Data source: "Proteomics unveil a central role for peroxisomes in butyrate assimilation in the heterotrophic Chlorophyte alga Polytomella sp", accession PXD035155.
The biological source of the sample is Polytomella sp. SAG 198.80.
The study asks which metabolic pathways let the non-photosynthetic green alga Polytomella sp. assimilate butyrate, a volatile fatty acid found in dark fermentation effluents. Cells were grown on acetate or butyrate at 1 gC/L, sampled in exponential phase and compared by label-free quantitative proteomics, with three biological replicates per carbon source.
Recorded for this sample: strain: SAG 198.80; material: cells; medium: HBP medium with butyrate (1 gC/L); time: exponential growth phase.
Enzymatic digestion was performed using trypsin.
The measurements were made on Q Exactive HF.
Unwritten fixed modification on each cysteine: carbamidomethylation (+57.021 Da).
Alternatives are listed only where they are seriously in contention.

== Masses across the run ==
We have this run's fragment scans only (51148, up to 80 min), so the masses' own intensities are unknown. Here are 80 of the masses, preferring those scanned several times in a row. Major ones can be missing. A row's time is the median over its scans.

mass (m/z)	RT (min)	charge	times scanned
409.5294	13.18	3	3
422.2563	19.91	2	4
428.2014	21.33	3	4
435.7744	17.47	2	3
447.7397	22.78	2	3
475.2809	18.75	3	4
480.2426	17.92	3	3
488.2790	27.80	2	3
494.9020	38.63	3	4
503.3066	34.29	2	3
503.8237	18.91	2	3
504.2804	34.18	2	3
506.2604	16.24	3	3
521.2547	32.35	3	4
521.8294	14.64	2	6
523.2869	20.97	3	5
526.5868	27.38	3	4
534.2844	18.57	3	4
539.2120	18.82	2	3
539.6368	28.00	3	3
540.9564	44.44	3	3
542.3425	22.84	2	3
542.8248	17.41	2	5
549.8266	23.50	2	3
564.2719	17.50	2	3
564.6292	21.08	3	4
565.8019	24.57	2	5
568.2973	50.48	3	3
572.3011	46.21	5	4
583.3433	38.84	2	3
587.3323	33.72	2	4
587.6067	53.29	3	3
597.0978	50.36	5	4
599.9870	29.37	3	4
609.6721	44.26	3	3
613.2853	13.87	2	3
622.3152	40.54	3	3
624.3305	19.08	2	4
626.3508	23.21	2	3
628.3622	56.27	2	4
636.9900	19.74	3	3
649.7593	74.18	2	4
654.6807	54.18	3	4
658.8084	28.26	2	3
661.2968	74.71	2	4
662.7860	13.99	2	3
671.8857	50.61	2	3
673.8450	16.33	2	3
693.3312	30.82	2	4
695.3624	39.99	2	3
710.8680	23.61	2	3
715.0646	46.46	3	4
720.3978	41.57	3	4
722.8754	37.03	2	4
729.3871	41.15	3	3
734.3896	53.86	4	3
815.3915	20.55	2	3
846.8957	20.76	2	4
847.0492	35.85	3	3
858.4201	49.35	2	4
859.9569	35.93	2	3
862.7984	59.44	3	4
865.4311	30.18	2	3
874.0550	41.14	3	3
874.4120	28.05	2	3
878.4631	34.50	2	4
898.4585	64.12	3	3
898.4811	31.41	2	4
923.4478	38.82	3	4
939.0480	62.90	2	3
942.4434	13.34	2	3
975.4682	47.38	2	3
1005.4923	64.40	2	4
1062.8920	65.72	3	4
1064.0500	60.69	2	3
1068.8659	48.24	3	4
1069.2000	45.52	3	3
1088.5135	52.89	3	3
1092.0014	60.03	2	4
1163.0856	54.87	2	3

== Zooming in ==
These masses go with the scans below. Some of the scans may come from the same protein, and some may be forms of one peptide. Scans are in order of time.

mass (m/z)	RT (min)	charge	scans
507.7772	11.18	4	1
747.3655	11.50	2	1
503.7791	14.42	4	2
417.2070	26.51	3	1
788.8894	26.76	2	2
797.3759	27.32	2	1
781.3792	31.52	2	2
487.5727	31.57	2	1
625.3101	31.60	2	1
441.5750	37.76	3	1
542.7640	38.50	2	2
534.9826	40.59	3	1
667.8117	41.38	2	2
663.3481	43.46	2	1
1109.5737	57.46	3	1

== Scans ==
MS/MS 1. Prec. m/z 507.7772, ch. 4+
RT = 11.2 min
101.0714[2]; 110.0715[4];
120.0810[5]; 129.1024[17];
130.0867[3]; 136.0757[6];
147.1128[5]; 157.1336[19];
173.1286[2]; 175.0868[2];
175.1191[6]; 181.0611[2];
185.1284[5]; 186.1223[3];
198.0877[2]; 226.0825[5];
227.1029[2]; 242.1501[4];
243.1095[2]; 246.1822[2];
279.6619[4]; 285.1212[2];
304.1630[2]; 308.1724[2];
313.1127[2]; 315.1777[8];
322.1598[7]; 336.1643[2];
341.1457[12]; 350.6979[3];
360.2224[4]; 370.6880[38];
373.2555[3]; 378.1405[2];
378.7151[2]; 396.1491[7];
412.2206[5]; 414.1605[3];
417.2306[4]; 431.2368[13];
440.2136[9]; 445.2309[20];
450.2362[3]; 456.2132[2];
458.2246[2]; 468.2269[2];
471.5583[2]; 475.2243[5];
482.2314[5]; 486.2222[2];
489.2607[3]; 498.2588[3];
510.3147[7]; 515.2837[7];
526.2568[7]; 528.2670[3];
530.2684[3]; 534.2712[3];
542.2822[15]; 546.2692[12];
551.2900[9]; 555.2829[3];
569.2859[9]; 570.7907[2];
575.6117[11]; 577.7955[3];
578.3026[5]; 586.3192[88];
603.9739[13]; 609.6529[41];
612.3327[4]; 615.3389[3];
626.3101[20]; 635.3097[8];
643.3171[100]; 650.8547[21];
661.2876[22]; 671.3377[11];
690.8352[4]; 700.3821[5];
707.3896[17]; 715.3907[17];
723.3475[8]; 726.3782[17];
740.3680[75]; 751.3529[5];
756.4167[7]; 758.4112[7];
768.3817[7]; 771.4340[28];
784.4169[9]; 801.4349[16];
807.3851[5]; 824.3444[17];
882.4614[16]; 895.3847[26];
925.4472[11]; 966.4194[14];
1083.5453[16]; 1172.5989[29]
Peptide: ALQNSTLKAW(+15.99)QGKPENVK (75%)
Assignments: y1+ 147.1128, y2+ 246.1822, y3+ 360.2224, y4+ 489.2607, y5+ 586.3192, y7+ 771.4340, y9++ 551.2900, y10+ 1172.5989, y11++ 650.8547, y12++ 707.3896, y14++ 801.4349, y16+++ 615.3389, b2+ 185.1284, y1-H2O+ 129.1024, y1-NH3+ 130.0867, y5-NH3+ 569.2859, y8-NH3+ 882.4614, y9-H2O+ 1083.5453, y9-H2O++ 542.2822, y10-H2O++ 577.7955, y10-NH3++ 578.3026, a2+ 157.1336, internal-PEN 341.1457, internal-GKPE 412.2206, internal-PENV 440.2136, internal-KAW(+15.99)Q 530.2684, imm(Q) 101.0714

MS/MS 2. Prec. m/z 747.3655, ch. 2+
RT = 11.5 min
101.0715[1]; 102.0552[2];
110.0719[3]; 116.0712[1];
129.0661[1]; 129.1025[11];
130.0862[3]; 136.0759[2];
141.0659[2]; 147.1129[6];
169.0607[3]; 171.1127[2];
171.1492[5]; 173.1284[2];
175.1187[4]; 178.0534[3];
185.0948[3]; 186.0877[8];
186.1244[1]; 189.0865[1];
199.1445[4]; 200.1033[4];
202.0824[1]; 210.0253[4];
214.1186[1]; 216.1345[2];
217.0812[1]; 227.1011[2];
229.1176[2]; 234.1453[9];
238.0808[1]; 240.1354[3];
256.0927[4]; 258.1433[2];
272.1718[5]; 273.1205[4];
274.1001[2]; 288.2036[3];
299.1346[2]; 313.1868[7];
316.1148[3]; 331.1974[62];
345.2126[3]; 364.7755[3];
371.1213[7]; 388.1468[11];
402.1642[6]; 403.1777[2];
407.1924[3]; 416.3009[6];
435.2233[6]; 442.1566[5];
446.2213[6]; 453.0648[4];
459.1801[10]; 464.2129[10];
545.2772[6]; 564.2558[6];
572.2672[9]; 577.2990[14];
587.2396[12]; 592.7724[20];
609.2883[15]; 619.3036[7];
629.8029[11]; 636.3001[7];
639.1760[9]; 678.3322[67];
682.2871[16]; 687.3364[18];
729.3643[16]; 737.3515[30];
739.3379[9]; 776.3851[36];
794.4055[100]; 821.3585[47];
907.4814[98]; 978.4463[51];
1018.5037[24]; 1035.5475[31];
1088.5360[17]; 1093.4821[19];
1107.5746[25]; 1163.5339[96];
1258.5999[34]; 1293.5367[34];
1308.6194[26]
Peptide: ANSDAQLGKYDPSK (99%)
Assignments: y1+ 147.1129, y2+ 234.1453, y3+ 331.1974, y4+ 446.2213, y5+ 609.2883, y7+ 794.4055, y8+ 907.4814, y9+ 1035.5475, b2+ 186.0877, b3+ 273.1205, b4+ 388.1468, b5+ 459.1801, b6+ 587.2396, b11+ 1163.5339, y1-H2O+ 129.1025, y1-NH3+ 130.0862, y2-H2O+ 216.1345, y3-H2O+ 313.1868, y10-NH3++ 545.2772, b2-NH3+ 169.0607, b3-NH3+ 256.0927, b4-NH3+ 371.1213, b5-NH3+ 442.1566, b8-H2O+ 739.3379, internal-LG 171.1127, internal-GK 186.1244, internal-AQ 200.1033, internal-NS 202.0824, internal-SDAQ 402.1642, internal-KYD 407.1924, internal-GKYD 464.2129, imm(Q) 101.0715, imm(Y) 136.0759

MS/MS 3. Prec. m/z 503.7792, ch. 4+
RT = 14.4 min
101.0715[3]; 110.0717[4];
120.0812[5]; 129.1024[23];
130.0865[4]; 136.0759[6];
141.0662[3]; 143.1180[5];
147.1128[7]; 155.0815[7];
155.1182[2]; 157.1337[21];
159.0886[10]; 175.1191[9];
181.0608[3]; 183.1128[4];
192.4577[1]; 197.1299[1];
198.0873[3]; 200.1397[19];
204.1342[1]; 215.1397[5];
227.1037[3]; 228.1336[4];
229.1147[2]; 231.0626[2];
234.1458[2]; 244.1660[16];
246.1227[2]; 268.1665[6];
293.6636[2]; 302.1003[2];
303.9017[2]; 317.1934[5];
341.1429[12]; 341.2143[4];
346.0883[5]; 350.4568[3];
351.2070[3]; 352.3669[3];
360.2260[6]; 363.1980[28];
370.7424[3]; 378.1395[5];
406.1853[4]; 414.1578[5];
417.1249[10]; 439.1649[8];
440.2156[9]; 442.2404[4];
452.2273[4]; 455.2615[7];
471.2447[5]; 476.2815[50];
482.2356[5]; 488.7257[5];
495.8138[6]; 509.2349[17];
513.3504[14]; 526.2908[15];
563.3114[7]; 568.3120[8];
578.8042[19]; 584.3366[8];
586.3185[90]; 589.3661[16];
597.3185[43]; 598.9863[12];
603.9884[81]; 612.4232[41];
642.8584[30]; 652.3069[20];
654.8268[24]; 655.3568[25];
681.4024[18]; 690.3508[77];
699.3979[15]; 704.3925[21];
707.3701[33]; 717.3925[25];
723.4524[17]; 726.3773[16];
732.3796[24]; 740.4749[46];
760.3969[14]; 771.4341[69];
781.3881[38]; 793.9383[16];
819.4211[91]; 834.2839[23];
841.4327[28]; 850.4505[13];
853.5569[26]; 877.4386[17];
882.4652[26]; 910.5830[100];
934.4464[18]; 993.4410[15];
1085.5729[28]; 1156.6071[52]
Peptide: ALQNSTLKAWQGKPENVK (99%)
Assignments: y1+ 147.1128, y3+ 360.2260, y5+ 586.3185, y5++ 293.6636, y7+ 771.4341, y9+ 1085.5729, y10+ 1156.6071, y10++ 578.8042, y11++ 642.8584, y12++ 699.3979, y15++ 850.4505, y1-H2O+ 129.1024, y1-NH3+ 130.0865, y5-H2O+ 568.3120, y8-NH3+ 882.4652, b9-H2O++ 455.2615, a2+ 157.1337, internal-PEN 341.1429, internal-PENV 440.2156, imm(Q) 101.0715

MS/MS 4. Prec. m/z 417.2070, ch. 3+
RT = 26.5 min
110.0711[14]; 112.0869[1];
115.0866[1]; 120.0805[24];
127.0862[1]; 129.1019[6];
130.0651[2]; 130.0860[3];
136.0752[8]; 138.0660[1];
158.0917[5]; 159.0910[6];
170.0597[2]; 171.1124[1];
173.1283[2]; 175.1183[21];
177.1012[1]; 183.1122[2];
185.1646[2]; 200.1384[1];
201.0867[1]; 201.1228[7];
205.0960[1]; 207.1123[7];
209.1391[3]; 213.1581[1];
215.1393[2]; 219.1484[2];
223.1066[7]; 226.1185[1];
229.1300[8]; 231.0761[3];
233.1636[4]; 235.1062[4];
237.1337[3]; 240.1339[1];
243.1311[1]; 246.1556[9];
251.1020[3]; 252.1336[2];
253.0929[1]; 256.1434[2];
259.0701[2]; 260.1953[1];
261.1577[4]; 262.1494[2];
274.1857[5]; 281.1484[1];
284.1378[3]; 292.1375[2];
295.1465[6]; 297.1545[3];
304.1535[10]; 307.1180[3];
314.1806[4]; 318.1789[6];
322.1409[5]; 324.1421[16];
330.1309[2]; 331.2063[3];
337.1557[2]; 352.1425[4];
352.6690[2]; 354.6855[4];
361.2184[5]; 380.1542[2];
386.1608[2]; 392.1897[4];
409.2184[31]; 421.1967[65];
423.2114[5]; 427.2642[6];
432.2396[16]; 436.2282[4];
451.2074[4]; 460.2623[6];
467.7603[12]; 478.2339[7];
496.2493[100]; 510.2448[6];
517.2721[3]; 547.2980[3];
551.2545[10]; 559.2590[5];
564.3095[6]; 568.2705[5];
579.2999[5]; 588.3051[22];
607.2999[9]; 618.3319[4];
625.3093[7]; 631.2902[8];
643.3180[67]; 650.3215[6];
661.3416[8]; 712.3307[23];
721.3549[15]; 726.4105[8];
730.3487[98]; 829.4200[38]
Peptide: PWHVSFSYAR (99%)
Assignments: y1+ 175.1183, y2+ 246.1556, y3+ 409.2184, y4+ 496.2493, y5+ 643.3180, y6+ 730.3487, y7+ 829.4200, b2+ 284.1378, b3+ 421.1967, b5+ 607.2999, b5++ 304.1535, y1-NH3+ 158.0917, y2-NH3+ 229.1300, y3-NH3+ 392.1897, y4-H2O+ 478.2339, y5-H2O+ 625.3093, y9-NH3++ 568.2705, b5-H2O++ 295.1465, a2+ 256.1434, a5+ 579.2999, internal-SF-CO 207.1123, internal-HV-CO 209.1391, internal-SY-CO 223.1066, internal-SF 235.1062, internal-HV 237.1337, internal-SY 251.1020, internal-SFS 322.1409, internal-WH 324.1421, internal-WHV 423.2114, internal-WHVS 510.2448, imm(H) 110.0711, imm(R-NH3) 112.0869, imm(F) 120.0805, imm(Y) 136.0752, imm(W) 159.0910

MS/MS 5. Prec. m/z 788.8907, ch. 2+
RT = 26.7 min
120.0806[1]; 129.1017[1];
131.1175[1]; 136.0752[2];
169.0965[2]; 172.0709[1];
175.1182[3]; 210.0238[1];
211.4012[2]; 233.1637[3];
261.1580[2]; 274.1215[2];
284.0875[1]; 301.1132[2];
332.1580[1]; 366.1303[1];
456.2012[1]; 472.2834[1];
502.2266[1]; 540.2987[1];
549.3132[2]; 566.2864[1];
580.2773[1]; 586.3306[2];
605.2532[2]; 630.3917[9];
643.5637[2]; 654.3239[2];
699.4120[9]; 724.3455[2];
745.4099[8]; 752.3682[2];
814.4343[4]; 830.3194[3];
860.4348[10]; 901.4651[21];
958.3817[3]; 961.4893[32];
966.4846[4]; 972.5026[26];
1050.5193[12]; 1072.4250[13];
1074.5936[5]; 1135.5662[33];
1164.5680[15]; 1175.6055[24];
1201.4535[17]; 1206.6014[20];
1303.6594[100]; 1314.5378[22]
Peptide: LCPAYASDINSPLR (99%)
Assignments: y1+ 175.1182, y4+ 472.2834, y5+ 586.3306, y6+ 699.4120, y7+ 814.4343, y8+ 901.4651, y9+ 972.5026, y10+ 1135.5662, y11+ 1206.6014, y12+ 1303.6594, b2+ 274.1215, internal-PA 169.0965, internal-PAY 332.1580, internal-PAYASD 605.2532, imm(Y) 136.0752

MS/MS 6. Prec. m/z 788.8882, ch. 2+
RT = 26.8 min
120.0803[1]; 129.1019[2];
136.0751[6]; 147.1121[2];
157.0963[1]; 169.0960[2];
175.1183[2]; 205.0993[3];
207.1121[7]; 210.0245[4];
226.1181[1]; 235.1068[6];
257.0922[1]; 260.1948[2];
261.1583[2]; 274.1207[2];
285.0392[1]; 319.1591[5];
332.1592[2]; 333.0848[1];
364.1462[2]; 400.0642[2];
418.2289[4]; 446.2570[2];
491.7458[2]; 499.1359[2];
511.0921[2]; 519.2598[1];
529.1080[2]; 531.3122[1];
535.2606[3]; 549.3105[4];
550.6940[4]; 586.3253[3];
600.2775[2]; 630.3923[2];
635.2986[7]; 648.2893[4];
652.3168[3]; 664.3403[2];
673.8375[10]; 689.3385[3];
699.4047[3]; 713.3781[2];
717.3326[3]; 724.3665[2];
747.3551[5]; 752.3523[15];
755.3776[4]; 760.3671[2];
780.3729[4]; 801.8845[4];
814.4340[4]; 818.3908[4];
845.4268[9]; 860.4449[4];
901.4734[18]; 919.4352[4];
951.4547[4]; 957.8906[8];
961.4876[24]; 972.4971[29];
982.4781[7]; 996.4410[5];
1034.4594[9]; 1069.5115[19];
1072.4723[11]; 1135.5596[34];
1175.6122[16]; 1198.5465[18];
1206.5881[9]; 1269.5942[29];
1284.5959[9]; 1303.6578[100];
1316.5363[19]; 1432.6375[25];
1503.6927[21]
The same precursor as scan 5 and at about the same time. Shared peaks include scan 5's y5+, y6+, y7+, y8+, y9+, y10+, y11+ and y12+.
Peptide: LCPAYASDINSPLR (99%)
Assignments: y1+ 175.1183, y5+ 586.3253, y6+ 699.4047, y7+ 814.4340, y8+ 901.4734, y9+ 972.4971, y10+ 1135.5596, y11+ 1206.5881, y12+ 1303.6578, y12++ 652.3168, b2+ 274.1207, precursor-NH3++ 780.3729, internal-PAY 332.1592, imm(Y) 136.0751

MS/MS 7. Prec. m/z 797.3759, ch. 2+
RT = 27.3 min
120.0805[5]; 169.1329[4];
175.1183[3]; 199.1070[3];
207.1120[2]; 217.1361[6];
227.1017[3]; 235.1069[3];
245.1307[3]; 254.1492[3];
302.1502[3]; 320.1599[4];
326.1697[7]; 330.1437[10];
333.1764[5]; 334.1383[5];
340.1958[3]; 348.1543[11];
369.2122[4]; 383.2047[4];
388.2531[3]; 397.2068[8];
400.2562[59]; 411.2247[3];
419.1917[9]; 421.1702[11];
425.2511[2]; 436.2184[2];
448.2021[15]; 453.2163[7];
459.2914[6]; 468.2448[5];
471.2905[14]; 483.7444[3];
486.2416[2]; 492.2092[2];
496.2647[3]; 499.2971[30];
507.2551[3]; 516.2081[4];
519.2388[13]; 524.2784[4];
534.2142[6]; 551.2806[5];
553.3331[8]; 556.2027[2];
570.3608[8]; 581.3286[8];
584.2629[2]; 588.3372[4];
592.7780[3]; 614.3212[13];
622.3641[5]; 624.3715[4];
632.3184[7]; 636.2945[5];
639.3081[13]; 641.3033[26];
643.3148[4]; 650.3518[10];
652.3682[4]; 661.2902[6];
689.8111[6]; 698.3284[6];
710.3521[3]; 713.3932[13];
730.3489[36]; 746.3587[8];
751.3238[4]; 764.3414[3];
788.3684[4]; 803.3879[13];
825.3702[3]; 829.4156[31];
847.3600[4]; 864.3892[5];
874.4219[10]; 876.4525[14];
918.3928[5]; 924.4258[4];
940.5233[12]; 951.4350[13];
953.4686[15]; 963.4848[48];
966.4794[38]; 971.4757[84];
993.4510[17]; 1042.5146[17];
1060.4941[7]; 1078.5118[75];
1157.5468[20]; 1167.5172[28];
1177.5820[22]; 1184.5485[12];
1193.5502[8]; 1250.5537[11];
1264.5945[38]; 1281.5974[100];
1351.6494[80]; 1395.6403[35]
Against scan 4, this peptide measures about 344.14 Da heavier. Recurring here: that scan's y1+, y5+, y6+ and y7+. Moved by the same mass: that scan's b5+ to 951.4350 (b8+ here).
Peptide: TPNPW(+31.99)HVSFSYAR (90%)
Assignments: y1+ 175.1183, y5+ 643.3148, y6+ 730.3489, y7+ 829.4156, y8+ 966.4794, y8++ 483.7444, y9+ 1184.5485, y9++ 592.7780, y10+ 1281.5974, y10++ 641.3033, y11+ 1395.6403, y11++ 698.3284, b2+ 199.1070, b7+ 864.3892, b8+ 951.4350, y10-NH3+ 1264.5945, y11-NH3++ 689.8111, b7-NH3+ 847.3600, b10-H2O+ 1167.5172, b10-H2O++ 584.2629, precursor-H2O++ 788.3684, imm(F) 120.0805

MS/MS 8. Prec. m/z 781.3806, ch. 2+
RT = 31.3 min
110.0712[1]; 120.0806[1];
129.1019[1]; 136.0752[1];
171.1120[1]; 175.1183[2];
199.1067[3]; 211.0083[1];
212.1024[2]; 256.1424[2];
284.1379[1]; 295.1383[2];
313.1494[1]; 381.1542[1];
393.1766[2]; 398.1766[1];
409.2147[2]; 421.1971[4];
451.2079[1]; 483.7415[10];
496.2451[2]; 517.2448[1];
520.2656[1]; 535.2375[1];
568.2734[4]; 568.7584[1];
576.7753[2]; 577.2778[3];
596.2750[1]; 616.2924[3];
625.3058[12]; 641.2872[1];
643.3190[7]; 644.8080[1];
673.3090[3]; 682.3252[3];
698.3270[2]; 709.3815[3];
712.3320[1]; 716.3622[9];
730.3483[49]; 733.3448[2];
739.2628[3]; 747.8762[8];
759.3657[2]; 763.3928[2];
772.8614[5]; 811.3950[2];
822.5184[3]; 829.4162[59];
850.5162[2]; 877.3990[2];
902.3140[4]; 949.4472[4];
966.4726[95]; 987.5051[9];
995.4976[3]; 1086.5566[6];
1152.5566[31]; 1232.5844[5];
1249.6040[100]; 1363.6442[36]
Relative to scan 7, the neutral mass is about 31.99 Da lighter. Recurring here: scan 7's b2+, y1+, y5+, y6+, y7+, y8+ and y8++. Moved by the same mass, divided by the ion's charge: scan 7's y9+ to 1152.5566, y9++ to 576.7753, y10+ to 1249.6040, y10++ to 625.3058, y11+ to 1363.6442.
Peptide: TPNPWHVSFSYAR (99%)
Assignments: y1+ 175.1183, y3+ 409.2147, y4+ 496.2451, y5+ 643.3190, y6+ 730.3483, y7+ 829.4162, y8+ 966.4726, y8++ 483.7415, y9+ 1152.5566, y9++ 576.7753, y10+ 1249.6040, y10++ 625.3058, y11+ 1363.6442, y11++ 682.3252, b2+ 199.1067, b3+ 313.1494, b5+ 596.2750, b6+ 733.3448, b10++ 577.2778, y6-H2O+ 712.3320, y7-H2O+ 811.3950, y8-NH3+ 949.4472, y10-NH3+ 1232.5844, y10-H2O++ 616.2924, b3-H2O+ 295.1383, b4-NH3+ 393.1766, b10-H2O++ 568.2734, b10-NH3++ 568.7584, a2+ 171.1120, precursor-NH3++ 772.8614, internal-PN 212.1024, internal-PW-CO 256.1424, internal-PW 284.1379, internal-PWH 421.1971, internal-PWHV 520.2656, internal-NPWH 535.2375, imm(H) 110.0712, imm(F) 120.0806, imm(Y) 136.0752

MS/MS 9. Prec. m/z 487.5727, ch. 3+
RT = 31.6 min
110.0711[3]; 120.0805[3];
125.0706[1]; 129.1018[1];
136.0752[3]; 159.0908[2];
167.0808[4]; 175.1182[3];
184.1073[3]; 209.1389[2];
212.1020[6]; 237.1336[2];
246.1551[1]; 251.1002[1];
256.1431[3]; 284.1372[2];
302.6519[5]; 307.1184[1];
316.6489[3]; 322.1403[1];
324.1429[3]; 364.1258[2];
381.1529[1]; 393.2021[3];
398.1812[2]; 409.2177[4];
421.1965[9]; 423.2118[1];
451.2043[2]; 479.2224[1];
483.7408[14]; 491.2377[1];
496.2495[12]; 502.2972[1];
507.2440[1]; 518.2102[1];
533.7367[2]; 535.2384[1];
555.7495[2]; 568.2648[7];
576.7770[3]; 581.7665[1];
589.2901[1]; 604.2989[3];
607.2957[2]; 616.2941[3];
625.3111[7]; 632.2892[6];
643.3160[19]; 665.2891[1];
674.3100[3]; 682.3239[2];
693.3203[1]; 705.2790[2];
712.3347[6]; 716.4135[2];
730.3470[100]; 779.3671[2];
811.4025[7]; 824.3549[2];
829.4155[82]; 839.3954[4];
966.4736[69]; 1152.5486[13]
Compared with scan 8, the neutral mass is about 101.05 Da lighter. The peaks in common include scan 8's y6+, y7+, y8+, y8++, y9+, y9++, y10++ and y11++. Shifted by that mass: that scan's b3+ to 212.1020 (b2+ here), b6+ to 632.2892 (b5+ here).
Peptide: PNPWHVSFSYAR (99%)
Assignments: y1+ 175.1182, y2+ 246.1551, y3+ 409.2177, y4+ 496.2495, y5+ 643.3160, y6+ 730.3470, y7+ 829.4155, y8+ 966.4736, y8++ 483.7408, y9+ 1152.5486, y9++ 576.7770, y10++ 625.3111, y11++ 682.3239, b2+ 212.1020, b5+ 632.2892, b5++ 316.6489, y4-NH3+ 479.2224, y6-H2O+ 712.3347, y7-H2O+ 811.4025, y9-NH3++ 568.2648, y10-H2O++ 616.2941, a2+ 184.1073, a5+ 604.2989, internal-HV-CO 209.1389, internal-HV 237.1336, internal-SY 251.1002, internal-PW-CO 256.1431, internal-PW 284.1372, internal-SFS 322.1403, internal-WH 324.1429, internal-NPW 398.1812, internal-PWH 421.1965, internal-WHV 423.2118, internal-NPWH 535.2384, internal-PWHVS 607.2957, imm(H) 110.0711, imm(F) 120.0805, imm(Y) 136.0752, imm(W) 159.0908

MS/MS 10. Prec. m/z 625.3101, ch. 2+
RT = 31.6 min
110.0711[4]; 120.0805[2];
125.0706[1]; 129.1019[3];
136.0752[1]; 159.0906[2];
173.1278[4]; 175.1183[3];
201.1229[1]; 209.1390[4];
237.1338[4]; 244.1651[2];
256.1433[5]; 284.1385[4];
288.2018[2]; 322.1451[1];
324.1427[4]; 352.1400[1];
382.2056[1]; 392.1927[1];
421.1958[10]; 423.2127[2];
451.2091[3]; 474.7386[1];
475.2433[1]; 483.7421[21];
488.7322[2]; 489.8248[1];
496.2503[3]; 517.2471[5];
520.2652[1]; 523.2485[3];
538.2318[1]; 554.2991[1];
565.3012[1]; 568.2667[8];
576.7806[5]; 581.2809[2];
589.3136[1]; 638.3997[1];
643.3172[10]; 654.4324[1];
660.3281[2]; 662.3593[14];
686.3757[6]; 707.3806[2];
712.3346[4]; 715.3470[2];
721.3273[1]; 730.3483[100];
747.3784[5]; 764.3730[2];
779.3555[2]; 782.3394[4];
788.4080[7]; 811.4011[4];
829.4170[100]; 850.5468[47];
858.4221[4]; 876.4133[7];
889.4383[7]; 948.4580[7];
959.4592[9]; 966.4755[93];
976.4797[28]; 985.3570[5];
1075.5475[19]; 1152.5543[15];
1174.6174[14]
The same neutral mass as scan 4, at another charge, but 5 min later. The peaks in common include that scan's b2+, b3+, y1+, y4+, y5+, y6+ and y7+.
Peptide: PWHVSFSYAR (99%)
Assignments: y1+ 175.1183, y4+ 496.2503, y5+ 643.3172, y6+ 730.3483, y7+ 829.4170, y8+ 966.4755, y8++ 483.7421, y9+ 1152.5543, y9++ 576.7806, b2+ 284.1385, b3+ 421.1958, b4+ 520.2652, y3-NH3+ 392.1927, y6-H2O+ 712.3346, y7-H2O+ 811.4011, y8-H2O+ 948.4580, y8-H2O++ 474.7386, y9-NH3++ 568.2667, a2+ 256.1433, internal-HV-CO 209.1390, internal-HV 237.1338, internal-WH 324.1427, internal-WHV 423.2127, imm(H) 110.0711, imm(F) 120.0805, imm(Y) 136.0752, imm(W) 159.0906

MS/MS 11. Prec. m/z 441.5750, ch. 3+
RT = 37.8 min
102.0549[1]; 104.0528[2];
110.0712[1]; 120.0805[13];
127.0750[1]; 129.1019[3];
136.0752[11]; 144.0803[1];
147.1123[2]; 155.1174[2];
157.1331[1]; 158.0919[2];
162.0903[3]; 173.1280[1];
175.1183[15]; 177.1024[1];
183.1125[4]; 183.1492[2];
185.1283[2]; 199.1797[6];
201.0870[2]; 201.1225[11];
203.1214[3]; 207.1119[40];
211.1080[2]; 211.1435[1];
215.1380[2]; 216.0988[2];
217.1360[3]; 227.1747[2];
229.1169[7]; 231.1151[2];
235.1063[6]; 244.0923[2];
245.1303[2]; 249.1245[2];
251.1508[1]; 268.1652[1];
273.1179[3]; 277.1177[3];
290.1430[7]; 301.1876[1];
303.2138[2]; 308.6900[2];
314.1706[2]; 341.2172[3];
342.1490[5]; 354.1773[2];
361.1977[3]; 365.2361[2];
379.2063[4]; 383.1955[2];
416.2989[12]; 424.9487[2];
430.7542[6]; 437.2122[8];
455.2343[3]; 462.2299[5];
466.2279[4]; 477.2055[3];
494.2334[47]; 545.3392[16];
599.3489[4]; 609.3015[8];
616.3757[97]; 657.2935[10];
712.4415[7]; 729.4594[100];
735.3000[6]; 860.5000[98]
Peptide: SFEVMLAELKR (99%)
Assignments: y1+ 175.1183, y2+ 303.2138, y3+ 416.2989, y4+ 545.3392, y5+ 616.3757, y5++ 308.6900, y6+ 729.4594, y6++ 365.2361, y7+ 860.5000, y7++ 430.7542, b2+ 235.1063, y1-NH3+ 158.0919, y5-NH3+ 599.3489, a2+ 207.1119, internal-LA-CO 157.1331, internal-LA 185.1283, internal-AE 201.0870, internal-EV-CO 201.1225, internal-VM-CO 203.1214, internal-EV-H2O 211.1080, internal-ML-CO 217.1360, internal-EV 229.1169, internal-VM 231.1151, internal-ML 245.1303, internal-FE-CO 249.1245, internal-FE 277.1177, internal-LAE 314.1706, imm(E) 102.0549, imm(M) 104.0528, imm(F) 120.0805

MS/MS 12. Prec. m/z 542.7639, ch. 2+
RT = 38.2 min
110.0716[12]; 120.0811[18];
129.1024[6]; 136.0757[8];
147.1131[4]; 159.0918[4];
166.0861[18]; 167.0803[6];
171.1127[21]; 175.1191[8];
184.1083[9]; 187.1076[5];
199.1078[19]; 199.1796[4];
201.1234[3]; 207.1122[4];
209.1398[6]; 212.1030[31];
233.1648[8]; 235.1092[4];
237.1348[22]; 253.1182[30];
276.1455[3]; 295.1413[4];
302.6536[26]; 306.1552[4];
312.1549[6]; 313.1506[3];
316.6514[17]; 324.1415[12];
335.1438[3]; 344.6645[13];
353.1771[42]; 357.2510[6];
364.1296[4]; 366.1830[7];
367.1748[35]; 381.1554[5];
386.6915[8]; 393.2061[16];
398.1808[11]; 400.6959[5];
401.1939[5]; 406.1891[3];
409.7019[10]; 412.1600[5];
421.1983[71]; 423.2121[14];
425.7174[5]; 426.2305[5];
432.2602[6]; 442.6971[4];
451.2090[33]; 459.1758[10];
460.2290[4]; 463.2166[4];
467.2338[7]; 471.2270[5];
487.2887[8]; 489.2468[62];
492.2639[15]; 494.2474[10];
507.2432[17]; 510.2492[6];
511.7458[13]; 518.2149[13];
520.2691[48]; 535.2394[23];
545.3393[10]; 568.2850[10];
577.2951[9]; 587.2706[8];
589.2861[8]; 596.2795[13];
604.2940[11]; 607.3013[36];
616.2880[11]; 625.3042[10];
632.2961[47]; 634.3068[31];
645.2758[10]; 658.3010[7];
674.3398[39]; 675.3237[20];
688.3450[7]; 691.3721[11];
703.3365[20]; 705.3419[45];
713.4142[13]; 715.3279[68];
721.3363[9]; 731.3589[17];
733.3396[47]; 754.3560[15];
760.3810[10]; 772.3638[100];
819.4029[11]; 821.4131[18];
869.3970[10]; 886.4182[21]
Relative to scan 8, the neutral mass is about 477.23 Da lighter. Recurring here: that scan's b2+, b3+, b5+ and b6+. Moved by the same mass, divided by the ion's charge: that scan's y5+ to 166.0861 (y1+ here), y6+ to 253.1182 (y2+ here), y8+ to 489.2468 (y4+ here), y9+ to 675.3237 (y5+ here), y10++ to 386.6915 (y6++ here).
Peptide: TPNPWHVSF (99%)
Assignments: y1+ 166.0861, y2+ 253.1182, y4+ 489.2468, y5+ 675.3237, y6++ 386.6915, y7+ 886.4182, b2+ 199.1078, b3+ 313.1506, b5+ 596.2795, b6+ 733.3396, b6++ 367.1748, b8++ 460.2290, y2-H2O+ 235.1092, y7-NH3+ 869.3970, b3-H2O+ 295.1413, b6-H2O+ 715.3279, a2+ 171.1127, a5+ 568.2850, a6+ 705.3419, internal-NPW 398.1808, internal-PWH 421.1983, internal-WHV 423.2121, internal-WHVS 510.2492, internal-PWHV 520.2691, internal-NPWH 535.2394, internal-PWHVS 607.3013, internal-PNPWH 632.2961, internal-PNPWHV 731.3589, imm(H) 110.0716, imm(F) 120.0811, imm(W) 159.0918

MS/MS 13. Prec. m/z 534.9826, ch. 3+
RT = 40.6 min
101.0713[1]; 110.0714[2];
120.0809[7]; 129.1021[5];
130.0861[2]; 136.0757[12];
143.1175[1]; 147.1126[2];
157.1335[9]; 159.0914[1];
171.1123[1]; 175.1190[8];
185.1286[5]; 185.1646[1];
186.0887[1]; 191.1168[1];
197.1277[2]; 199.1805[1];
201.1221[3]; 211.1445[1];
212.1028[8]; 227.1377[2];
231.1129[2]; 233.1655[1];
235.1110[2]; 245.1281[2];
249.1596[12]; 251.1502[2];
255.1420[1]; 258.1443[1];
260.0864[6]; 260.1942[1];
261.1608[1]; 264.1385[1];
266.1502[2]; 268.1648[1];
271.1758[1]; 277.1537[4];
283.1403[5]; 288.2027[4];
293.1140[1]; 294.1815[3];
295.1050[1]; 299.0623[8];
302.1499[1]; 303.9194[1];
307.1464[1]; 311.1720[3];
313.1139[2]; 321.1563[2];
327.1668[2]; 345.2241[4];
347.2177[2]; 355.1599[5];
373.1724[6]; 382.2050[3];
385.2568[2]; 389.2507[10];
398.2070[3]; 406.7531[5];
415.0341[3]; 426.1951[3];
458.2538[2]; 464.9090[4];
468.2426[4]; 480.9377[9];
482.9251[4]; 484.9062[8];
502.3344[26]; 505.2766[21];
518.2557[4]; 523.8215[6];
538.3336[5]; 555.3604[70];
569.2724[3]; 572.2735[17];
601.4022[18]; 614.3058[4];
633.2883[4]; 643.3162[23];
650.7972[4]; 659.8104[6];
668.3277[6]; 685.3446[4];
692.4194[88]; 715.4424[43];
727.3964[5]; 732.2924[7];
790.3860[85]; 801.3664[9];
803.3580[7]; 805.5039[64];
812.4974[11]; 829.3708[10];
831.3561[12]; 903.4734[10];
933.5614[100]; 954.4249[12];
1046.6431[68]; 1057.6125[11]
Peptide: LADGSLLQIHPLGLR (99%)
Assignments: y1+ 175.1190, y2+ 288.2027, y3+ 345.2241, y5+ 555.3604, y6+ 692.4194, y7+ 805.5039, y8+ 933.5614, y9+ 1046.6431, y9++ 523.8215, b2+ 185.1286, y2-NH3+ 271.1758, y5-NH3+ 538.3336, b5-H2O+ 426.1951, a2+ 157.1335, internal-LG-CO 143.1175, internal-LG 171.1123, internal-SL 201.1221, internal-PL 211.1445, internal-IH 251.1502, internal-GSL 258.1443, internal-DGS 260.0864, internal-PLG 268.1648, internal-DGSL 373.1724, imm(Q) 101.0713, imm(H) 110.0714

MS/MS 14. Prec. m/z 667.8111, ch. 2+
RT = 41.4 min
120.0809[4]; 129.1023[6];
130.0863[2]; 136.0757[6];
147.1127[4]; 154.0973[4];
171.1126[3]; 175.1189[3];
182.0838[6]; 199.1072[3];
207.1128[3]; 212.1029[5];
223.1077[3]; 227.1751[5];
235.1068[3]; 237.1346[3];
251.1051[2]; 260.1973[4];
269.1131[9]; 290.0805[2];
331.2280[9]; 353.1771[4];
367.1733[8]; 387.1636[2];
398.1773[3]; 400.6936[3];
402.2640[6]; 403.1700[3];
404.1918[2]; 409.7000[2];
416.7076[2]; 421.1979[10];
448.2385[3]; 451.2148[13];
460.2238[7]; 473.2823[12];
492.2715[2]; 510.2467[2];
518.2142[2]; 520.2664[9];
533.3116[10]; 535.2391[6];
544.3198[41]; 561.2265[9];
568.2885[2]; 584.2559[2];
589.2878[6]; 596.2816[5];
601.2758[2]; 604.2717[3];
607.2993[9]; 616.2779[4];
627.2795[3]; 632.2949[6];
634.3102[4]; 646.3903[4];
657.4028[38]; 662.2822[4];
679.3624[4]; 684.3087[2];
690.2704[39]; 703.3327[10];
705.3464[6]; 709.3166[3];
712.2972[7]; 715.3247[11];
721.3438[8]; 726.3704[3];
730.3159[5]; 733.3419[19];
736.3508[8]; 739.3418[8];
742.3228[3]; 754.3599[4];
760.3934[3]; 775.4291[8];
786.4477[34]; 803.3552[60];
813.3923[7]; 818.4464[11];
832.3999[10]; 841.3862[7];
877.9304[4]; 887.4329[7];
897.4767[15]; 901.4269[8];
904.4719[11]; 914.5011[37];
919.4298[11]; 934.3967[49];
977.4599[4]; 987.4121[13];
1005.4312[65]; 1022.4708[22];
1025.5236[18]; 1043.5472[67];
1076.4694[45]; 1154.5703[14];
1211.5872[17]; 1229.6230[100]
Compared with scan 8, this peptide measures about 227.14 Da lighter. Shared peaks include scan 8's b2+, b5+ and b6+. Moved by the same mass: scan 8's y4+ to 269.1131 (y2+ here), y8+ to 739.3418 (y6+ here), y10+ to 1022.4708 (y8+ here).
Peptide: TPNPWHVSFSY (85%)
Assignments: y2+ 269.1131, y6+ 739.3418, y8+ 1022.4708, b2+ 199.1072, b5+ 596.2816, b6+ 733.3419, b6++ 367.1733, b7++ 416.7076, b8++ 460.2238, y2-H2O+ 251.1051, b6-H2O+ 715.3247, b8-H2O+ 901.4269, b8-H2O++ 451.2148, a2+ 171.1126, a5+ 568.2885, a6+ 705.3464, imm(F) 120.0809, imm(Y) 136.0757

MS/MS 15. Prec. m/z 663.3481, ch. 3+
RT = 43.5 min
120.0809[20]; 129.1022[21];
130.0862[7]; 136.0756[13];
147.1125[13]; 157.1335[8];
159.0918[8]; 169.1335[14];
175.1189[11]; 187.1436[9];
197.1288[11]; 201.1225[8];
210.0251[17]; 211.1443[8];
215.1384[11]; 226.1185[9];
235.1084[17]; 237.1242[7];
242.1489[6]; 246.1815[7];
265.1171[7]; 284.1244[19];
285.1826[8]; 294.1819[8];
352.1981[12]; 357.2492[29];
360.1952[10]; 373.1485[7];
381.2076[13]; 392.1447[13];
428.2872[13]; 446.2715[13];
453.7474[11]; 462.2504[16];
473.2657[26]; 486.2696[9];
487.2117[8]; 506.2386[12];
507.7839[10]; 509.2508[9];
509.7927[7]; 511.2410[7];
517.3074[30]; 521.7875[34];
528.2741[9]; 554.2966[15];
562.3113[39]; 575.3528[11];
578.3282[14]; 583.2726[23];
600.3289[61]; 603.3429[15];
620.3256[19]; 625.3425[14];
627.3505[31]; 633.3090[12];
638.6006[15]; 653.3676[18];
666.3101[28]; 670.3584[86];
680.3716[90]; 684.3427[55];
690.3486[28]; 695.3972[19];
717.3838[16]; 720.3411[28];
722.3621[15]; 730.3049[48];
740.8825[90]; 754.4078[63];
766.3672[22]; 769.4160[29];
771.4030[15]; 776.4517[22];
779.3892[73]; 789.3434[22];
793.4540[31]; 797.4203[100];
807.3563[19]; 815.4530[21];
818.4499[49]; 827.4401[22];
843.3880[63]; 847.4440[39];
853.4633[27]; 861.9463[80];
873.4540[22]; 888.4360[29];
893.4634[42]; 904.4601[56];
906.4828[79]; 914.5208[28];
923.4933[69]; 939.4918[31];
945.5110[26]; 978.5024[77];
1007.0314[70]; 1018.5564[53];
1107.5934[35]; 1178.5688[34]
Peptide: VANLLNEESPQIYALTGR (90%)
Assignments: y1+ 175.1189, y4+ 446.2715, y5+ 517.3074, y6+ 680.3716, y7+ 793.4540, y9+ 1018.5564, y9++ 509.7927, b7+ 754.4078, b11-NH3+ 1178.5688, imm(Y) 136.0756

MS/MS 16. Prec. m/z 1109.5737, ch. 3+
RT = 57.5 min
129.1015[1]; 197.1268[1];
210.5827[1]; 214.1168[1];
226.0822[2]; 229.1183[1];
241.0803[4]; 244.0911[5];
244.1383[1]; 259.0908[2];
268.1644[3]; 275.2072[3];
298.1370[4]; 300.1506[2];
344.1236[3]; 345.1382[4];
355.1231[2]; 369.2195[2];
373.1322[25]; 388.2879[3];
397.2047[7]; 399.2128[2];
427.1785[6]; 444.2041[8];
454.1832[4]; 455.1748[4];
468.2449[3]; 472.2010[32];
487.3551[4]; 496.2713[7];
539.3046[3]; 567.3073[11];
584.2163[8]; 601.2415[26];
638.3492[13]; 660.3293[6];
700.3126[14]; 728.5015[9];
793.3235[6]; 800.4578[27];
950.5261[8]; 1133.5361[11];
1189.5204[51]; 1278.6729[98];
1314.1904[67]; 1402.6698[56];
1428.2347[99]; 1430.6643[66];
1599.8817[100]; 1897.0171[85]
Peptide: not identified

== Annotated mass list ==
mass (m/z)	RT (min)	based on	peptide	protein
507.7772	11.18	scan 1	ALQNSTLKAW(+15.99)QGKPENVK (uncertain)	Fructose-bisphosphate aldolase (A0A7S0USX9), if the peptide is right
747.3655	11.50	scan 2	ANSDAQLGKYDPSK	Fructose-bisphosphate aldolase (A0A7S0USX9)
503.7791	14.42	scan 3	ALQNSTLKAWQGKPENVK	Fructose-bisphosphate aldolase (A0A7S0USX9)
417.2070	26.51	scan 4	PWHVSFSYAR	Fructose-bisphosphate aldolase (A0A7S0USX9)
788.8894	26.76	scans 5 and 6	LCPAYASDINSPLR	Inositol hexakisphosphate and diphosphoinositol-pentakisphosphate kinase (A0A7S0UVY2)
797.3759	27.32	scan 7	TPNPW(+31.99)HVSFSYAR	Fructose-bisphosphate aldolase (A0A7S0USX9)
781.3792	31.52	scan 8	TPNPWHVSFSYAR	Fructose-bisphosphate aldolase (A0A7S0USX9)
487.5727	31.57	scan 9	PNPWHVSFSYAR	Fructose-bisphosphate aldolase (A0A7S0USX9)
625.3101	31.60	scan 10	PWHVSFSYAR	Fructose-bisphosphate aldolase (A0A7S0USX9)
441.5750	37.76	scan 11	SFEVMLAELKR	dihydropyrimidine dehydrogenase (NADP(+)) (A0A7S0VCA2)
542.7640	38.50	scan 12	TPNPWHVSF	Fructose-bisphosphate aldolase (A0A7S0USX9)
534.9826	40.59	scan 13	LADGSLLQIHPLGLR	Cleavage/polyadenylation specificity factor A subunit N-terminal domain-containing protein (A0A7S0YNR1)
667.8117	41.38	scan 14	TPNPWHVSFSY	Fructose-bisphosphate aldolase (A0A7S0USX9)
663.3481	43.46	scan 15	VANLLNEESPQIYALTGR	Cleavage/polyadenylation specificity factor A subunit N-terminal domain-containing protein (A0A7S0YNR1)
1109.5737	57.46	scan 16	no label	-

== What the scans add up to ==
- Scans 2, 3, 4, 7, 8, 9, 10, 12 and 14: 7 peptides of Fructose-bisphosphate aldolase (PPAR00522_LOCUS4779, A0A7S0USX9, Polytomella parva). These scans cover residues 149-179 and 191-204 of its 220 residues. Scan 1 may belong here too.
- Scans 13 and 15: 2 peptides of Cleavage/polyadenylation specificity factor A subunit N-terminal domain-containing protein (PPAR00522_LOCUS17972, A0A7S0YNR1, Polytomella parva). These scans cover residues 420-437 and 520-534 of its 659 residues.